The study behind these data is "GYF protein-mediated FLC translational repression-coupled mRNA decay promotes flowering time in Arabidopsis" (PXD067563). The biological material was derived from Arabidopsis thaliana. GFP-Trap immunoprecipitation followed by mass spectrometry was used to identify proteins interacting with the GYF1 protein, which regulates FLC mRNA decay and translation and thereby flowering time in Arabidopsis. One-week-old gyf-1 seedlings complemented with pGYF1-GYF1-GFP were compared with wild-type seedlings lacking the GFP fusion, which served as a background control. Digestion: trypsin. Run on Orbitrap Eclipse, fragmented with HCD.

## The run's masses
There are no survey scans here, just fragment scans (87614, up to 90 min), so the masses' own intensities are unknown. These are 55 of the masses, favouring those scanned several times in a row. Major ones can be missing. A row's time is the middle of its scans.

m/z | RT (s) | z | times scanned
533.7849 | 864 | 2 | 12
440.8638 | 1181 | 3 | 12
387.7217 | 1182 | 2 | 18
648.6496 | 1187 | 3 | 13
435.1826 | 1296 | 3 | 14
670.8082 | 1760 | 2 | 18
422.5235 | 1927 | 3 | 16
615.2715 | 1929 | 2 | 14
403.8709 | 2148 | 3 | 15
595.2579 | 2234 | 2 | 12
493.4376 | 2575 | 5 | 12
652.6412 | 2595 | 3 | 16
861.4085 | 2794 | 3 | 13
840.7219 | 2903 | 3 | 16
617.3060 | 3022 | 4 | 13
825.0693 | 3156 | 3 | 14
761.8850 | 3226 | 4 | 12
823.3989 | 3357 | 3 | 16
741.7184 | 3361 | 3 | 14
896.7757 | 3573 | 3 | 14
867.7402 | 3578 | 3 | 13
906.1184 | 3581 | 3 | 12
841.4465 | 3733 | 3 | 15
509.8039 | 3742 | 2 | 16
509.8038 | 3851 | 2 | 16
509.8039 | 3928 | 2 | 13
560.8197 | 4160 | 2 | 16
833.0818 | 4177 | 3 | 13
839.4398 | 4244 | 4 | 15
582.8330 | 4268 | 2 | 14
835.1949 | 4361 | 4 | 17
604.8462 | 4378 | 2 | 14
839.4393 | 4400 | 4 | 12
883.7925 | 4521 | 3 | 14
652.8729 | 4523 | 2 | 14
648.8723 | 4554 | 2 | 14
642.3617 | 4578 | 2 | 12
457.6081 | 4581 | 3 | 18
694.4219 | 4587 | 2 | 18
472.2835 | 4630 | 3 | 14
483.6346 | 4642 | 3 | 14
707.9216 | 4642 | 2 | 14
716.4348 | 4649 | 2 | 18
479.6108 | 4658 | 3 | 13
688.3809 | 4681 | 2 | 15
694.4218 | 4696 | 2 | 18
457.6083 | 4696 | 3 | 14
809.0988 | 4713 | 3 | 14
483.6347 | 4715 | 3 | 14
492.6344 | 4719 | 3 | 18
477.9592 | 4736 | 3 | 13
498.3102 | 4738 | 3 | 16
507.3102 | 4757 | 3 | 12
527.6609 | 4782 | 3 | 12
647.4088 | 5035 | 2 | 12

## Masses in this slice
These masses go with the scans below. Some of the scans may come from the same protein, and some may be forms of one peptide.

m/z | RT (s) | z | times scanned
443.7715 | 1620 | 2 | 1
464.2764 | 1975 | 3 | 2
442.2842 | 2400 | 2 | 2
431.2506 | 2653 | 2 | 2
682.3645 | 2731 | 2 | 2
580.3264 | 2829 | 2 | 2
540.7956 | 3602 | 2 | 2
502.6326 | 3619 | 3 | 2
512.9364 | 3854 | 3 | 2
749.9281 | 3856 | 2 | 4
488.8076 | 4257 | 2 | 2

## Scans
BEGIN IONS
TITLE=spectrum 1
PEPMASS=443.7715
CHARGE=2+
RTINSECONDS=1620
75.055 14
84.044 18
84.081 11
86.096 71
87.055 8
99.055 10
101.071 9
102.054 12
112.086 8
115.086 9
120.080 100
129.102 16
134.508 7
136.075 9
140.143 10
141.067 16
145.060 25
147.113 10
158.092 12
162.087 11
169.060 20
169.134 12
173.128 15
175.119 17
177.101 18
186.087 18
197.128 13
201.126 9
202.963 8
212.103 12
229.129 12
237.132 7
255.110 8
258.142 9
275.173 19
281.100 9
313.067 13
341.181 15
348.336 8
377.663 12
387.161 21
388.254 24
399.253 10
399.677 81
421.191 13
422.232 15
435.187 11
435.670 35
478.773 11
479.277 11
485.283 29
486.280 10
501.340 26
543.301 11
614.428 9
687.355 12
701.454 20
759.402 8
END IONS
Peak assignments: 84.044: immonium Q-NH3 | 84.081: immonium K-NH3 | 86.096: immonium L/I | 87.055: immonium N | 101.071: immonium Q | 129.102: y1-H2O | 147.113: y1 | 158.092: a2 | 169.060: b2-NH3 | 186.087: b2 | 255.110: b3-H2O | 258.142: y2-NH3 | 275.173: y2 | 388.254: y3 | 399.253: y7-H2O^2 | 501.340: y4 | 614.428: y5 | 701.454: y6
Peptide call: ANSLILQK (0.99)

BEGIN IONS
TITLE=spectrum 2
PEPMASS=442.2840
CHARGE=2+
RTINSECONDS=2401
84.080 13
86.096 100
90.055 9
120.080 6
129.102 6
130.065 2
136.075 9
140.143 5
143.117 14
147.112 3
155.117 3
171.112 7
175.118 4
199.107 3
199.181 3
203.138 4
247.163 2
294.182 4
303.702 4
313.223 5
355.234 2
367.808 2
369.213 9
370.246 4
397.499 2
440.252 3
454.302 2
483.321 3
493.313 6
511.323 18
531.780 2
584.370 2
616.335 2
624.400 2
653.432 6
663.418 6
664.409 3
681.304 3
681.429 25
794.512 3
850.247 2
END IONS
Peak assignments: 84.080: immonium K-NH3 | 86.096: immonium L/I | 90.055: y1 | 143.117: internal IG-CO | 171.112: internal IG | 199.107: internal PT | 203.138: y2 | 247.163: b5-H2O^2 | 303.702: b6-H2O^2 | 313.223: b3 | 355.234: y4-H2O | 369.213: internal PTIG | 493.313: b5-H2O | 511.323: b5 | 624.400: b6 | 653.432: a7 | 663.418: b7-H2O | 681.429: b7 | 794.512: b8
Peptide call: KLAPTIGIA (0.99)

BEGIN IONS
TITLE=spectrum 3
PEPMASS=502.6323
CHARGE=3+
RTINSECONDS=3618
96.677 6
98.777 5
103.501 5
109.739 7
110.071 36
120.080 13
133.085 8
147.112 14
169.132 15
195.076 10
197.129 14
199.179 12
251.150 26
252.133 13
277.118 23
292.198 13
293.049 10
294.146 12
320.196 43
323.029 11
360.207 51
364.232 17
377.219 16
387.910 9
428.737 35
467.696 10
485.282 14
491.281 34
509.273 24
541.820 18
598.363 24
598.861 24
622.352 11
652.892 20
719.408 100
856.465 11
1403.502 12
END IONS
Peak assignments: 110.071: immonium H | 120.080: immonium F | 147.112: y1 | 169.132: internal PV-CO | 195.076: b2-NH3 | 197.129: internal PV | 251.150: internal LH | 294.146: b3-NH3 | 360.207: y7^2 | 364.232: internal LLH | 377.219: y3-H2O | 428.737: y8^2 | 485.282: y9^2 | 509.273: y5 | 541.820: y10^2 | 598.363: y11^2 | 598.861: y11^2 M+1 | 622.352: y6 | 719.408: y7 | 856.465: y8
Peptide call: NPVLLLHPLGGFTK (0.99)

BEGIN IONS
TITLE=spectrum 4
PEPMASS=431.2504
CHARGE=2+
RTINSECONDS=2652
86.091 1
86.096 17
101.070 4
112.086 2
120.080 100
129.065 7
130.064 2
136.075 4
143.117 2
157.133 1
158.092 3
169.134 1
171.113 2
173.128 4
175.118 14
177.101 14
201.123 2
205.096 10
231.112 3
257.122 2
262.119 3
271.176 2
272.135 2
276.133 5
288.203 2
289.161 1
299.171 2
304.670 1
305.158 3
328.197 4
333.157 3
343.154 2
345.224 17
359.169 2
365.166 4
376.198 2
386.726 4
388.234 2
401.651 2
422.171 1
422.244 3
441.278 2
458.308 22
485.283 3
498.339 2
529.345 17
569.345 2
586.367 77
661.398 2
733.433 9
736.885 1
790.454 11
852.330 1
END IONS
Peak assignments: 86.096: immonium L/I | 101.070: a2 | 112.086: immonium R-NH3 | 120.080: immonium F | 129.065: b2 | 143.117: internal LG-CO | 158.092: y1-NH3 | 171.113: internal LG | 175.118: y1 | 177.101: internal GF-CO | 205.096: internal GF | 262.119: internal GFG | 271.176: y2-NH3 | 276.133: b3 | 288.203: y2 | 299.171: internal GALG | 305.158: a4 | 328.197: y3-NH3 | 333.157: b4 | 345.224: y3 | 422.244: parent-H2O^2 | 441.278: y4-NH3 | 458.308: y4 | 529.345: y5 | 569.345: y6-NH3 | 586.367: y6 | 733.433: y7 | 790.454: y8
Peptide call: AGFGALGIR (0.99)

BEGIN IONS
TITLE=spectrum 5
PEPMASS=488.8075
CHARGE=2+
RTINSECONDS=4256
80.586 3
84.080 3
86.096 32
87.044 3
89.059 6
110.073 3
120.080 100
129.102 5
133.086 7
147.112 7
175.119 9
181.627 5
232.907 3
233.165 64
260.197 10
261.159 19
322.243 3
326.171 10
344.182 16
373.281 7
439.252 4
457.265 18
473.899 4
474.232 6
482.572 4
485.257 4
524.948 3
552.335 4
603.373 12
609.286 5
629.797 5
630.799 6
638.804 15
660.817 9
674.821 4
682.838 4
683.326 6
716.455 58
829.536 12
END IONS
Peak assignments: 84.080: immonium K-NH3 | 86.096: immonium L/I | 120.080: immonium F | 129.102: y1-H2O | 147.112: y1 | 233.165: a2 | 260.197: y2 | 261.159: b2 | 326.171: internal LTE-H2O | 344.182: internal LTE | 373.281: y3 | 457.265: internal LLTE | 603.373: y5 | 716.455: y6 | 829.536: y7
Peptide call: FLLTEILK (0.65); else FLLTELLK (0.35)
Leucine and isoleucine cannot be told apart here.

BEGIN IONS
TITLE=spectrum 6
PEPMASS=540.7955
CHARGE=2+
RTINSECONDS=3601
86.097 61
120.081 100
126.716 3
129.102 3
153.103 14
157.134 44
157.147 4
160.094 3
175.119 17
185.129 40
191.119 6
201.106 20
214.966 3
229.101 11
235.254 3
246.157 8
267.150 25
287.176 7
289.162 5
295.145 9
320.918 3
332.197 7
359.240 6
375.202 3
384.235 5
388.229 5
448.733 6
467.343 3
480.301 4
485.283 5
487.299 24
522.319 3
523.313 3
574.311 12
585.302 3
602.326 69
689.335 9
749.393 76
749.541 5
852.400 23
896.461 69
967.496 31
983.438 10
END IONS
Peak assignments: 86.097: immonium L/I | 120.081: immonium F | 157.134: a2 | 175.119: y1 | 185.129: b2 | 246.157: y2 | 267.150: internal FF-CO | 295.145: internal FF | 332.197: b3 | 359.240: y3 | 375.202: y6^2 | 448.733: y7^2 | 487.299: y4 | 585.302: y5-NH3 | 602.326: y5 | 749.393: y6 | 896.461: y7 | 967.496: y8
Peptide call: LAFFDQIAR (0.99)

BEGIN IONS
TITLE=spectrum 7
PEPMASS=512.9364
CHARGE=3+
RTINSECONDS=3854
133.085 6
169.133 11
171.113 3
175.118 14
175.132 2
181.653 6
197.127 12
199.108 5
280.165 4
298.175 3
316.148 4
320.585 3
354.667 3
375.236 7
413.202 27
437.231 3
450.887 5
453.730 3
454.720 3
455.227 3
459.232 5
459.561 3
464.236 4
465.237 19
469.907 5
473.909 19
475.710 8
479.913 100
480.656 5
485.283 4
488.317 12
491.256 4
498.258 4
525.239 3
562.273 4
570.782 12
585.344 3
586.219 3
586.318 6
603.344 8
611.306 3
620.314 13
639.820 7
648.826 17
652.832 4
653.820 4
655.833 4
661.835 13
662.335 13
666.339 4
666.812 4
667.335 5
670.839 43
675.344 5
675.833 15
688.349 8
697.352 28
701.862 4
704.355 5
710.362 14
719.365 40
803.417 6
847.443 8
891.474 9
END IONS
Peak assignments: 169.133: a2 | 175.118: y1 | 197.127: b2 | 280.165: b3-H2O | 298.175: b3 | 375.236: y3 | 479.913: y13^3 | 485.283: y9-H2O^2 | 488.317: y4 | 562.273: y10-NH3^2 | 570.782: y10^2 | 586.318: y5-NH3 | 603.344: y5 | 611.306: y11-H2O^2 | 620.314: y11^2 | 661.835: y12-H2O^2 | 662.335: y12-H2O^2 M+1 | 670.839: y12^2 | 710.362: y13-H2O^2 | 719.365: y13^2
Peptide call: VPTVDVSVVDLTVR with a calcium ion in place of two protons (+37.947 Da); the site is not settled (0.90)

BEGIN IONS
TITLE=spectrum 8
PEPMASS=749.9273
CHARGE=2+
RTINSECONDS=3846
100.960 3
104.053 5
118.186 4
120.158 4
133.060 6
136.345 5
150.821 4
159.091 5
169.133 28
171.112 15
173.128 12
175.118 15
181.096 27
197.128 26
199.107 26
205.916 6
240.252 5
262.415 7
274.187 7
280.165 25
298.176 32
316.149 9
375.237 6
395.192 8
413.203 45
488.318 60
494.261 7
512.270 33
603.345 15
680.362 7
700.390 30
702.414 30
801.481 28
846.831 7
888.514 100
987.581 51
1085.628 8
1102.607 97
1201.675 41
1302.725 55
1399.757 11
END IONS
Against scan 7, the neutral mass is about 37.95 Da lighter. The peaks in common include scan 7's b2, b3, y1, y3, y4 and y5. Moved by the same mass, divided by the ion's charge: scan 7's y13^2 to 700.390.
Peak assignments: 169.133: a2 | 171.112: internal PT-CO | 175.118: y1 | 181.096: internal PT-H2O | 197.128: b2 | 199.107: internal PT | 274.187: y2 | 280.165: b3-H2O | 298.176: b3 | 316.149: internal TVD | 375.237: y3 | 413.203: internal PTVD | 488.318: y4 | 494.261: b5-H2O | 512.270: b5 | 603.345: y5 | 680.362: b7-H2O | 700.390: y13^2 | 702.414: y6 | 801.481: y7 | 888.514: y8 | 987.581: y9 | 1102.607: y10 | 1201.675: y11 | 1302.725: y12
Peptide call: VPTVDVSVVDLTVR (0.99)

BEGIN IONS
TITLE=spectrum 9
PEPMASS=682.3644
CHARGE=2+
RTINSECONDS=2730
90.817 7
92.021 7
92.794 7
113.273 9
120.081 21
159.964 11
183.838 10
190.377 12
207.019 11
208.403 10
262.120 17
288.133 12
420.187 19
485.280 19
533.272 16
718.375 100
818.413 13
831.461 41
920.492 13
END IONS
Peak assignments: 120.081: immonium F | 262.120: internal FN | 288.133: b3-H2O | 420.187: b4 | 533.272: b5 | 718.375: y8 | 831.461: y9
Peptide call: ASFNIIPSSTGAAK (0.60)

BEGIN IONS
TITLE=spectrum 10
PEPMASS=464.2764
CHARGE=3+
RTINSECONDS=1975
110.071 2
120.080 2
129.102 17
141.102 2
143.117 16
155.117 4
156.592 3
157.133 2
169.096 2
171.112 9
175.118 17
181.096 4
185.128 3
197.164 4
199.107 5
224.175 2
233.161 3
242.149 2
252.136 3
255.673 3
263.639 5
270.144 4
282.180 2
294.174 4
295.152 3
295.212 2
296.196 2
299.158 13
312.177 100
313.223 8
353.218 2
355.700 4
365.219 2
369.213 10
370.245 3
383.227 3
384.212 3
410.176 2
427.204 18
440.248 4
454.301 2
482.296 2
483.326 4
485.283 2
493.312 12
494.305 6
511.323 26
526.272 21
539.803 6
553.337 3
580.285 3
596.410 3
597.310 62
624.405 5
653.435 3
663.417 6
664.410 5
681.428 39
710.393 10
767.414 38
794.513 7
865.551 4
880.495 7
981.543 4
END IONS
Relative to scan 2, this peptide measures about 507.25 Da heavier. Recurring here: that scan's b3, b5, b6, b7 and b8. Shifted by that mass: scan 2's y1 to 597.310 (y5 here), y2 to 710.393 (y6 here).
Peak assignments: 110.071: immonium H | 141.102: internal AP-CO | 143.117: internal IG-CO | 156.592: y2^2 | 157.133: internal LA-CO | 169.096: internal AP | 171.112: internal IG | 175.118: y1 | 181.096: internal PT-H2O | 185.128: internal LA | 199.107: internal PT | 224.175: b2-H2O | 242.149: internal GIA | 252.136: internal APT-H2O | 263.639: y4^2 | 270.144: internal APT | 282.180: internal LAP | 295.152: y2-NH3 | 295.212: b3-H2O | 296.196: b3-NH3 | 299.158: y5^2 | 312.177: y2 | 313.223: b3 | 355.700: y6^2 | 369.213: internal PTIG | 383.227: internal LAPT | 384.212: y7^2 | 410.176: y3-NH3 | 427.204: y3 | 482.296: internal PTIGI | 483.326: a5 | 493.312: b5-H2O | 511.323: b5 | 526.272: y4 | 539.803: y10^2 | 553.337: internal PTIGIA | 580.285: y5-NH3 | 596.410: a6 | 597.310: y5 | 624.405: b6 | 653.435: a7 | 663.417: b7-H2O | 681.428: b7 | 710.393: y6 | 767.414: y7 | 794.513: b8 | 865.551: b9 | 880.495: y8 | 981.543: y9
Peptide call: KLAPTIGIAVDHR (0.99)

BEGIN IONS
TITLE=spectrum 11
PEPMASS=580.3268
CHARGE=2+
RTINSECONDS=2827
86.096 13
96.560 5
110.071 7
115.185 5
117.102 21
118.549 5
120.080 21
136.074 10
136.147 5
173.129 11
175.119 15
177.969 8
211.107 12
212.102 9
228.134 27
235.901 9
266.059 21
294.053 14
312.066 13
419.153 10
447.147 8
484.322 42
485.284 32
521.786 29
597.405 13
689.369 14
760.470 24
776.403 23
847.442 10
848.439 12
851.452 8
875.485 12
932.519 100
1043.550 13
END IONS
Peak assignments: 86.096: immonium L/I | 136.074: immonium Y | 175.119: y1 | 211.107: b2-NH3 | 228.134: b2 | 484.322: y4 | 521.786: y9-H2O^2 | 597.405: y5 | 760.470: y6 | 875.485: y7 | 932.519: y8 | 1043.550: y9-NH3
Peptide call: VQGDYLPIVR (0.99)

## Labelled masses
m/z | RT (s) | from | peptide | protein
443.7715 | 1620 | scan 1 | ANSLILQK | USP
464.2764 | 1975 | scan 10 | KLAPTIGIAVDHR | RPL13B
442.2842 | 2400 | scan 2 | KLAPTIGIA | RPL13B
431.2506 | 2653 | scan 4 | AGFGALGIR | PPOX1
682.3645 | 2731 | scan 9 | ASFNIIPSSTGAAK (uncertain) | GAPC2 (or a close relative), if the peptide is right
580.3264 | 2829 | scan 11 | VQGDYLPIVR | RPL13B
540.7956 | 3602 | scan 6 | LAFFDQIAR | USP
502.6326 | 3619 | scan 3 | NPVLLLHPLGGFTK | APS2
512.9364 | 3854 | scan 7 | VPTVDVSVVDLTVR + a calcium ion in place of two protons (+37.947 Da) (site open) | GAPC2 (or a close relative)
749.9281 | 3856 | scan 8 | VPTVDVSVVDLTVR | GAPC2 (or a close relative)
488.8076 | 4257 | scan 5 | FLLTEILK (I or L uncertain) | hypothetical protein (A0A7G2EV96)

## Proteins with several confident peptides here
- Scans 1 and 6: 2 peptides of UDP-sugar pyrophosphorylase (USP, Q9C5I1). These scans cover residues 57-65 and 472-479 of its 614 residues.
- Scans 2, 10 and 11: 3 peptides of Large ribosomal subunit protein eL13z (RPL13B, P41127). These scans cover residues 87-99 and 148-157 of its 206 residues.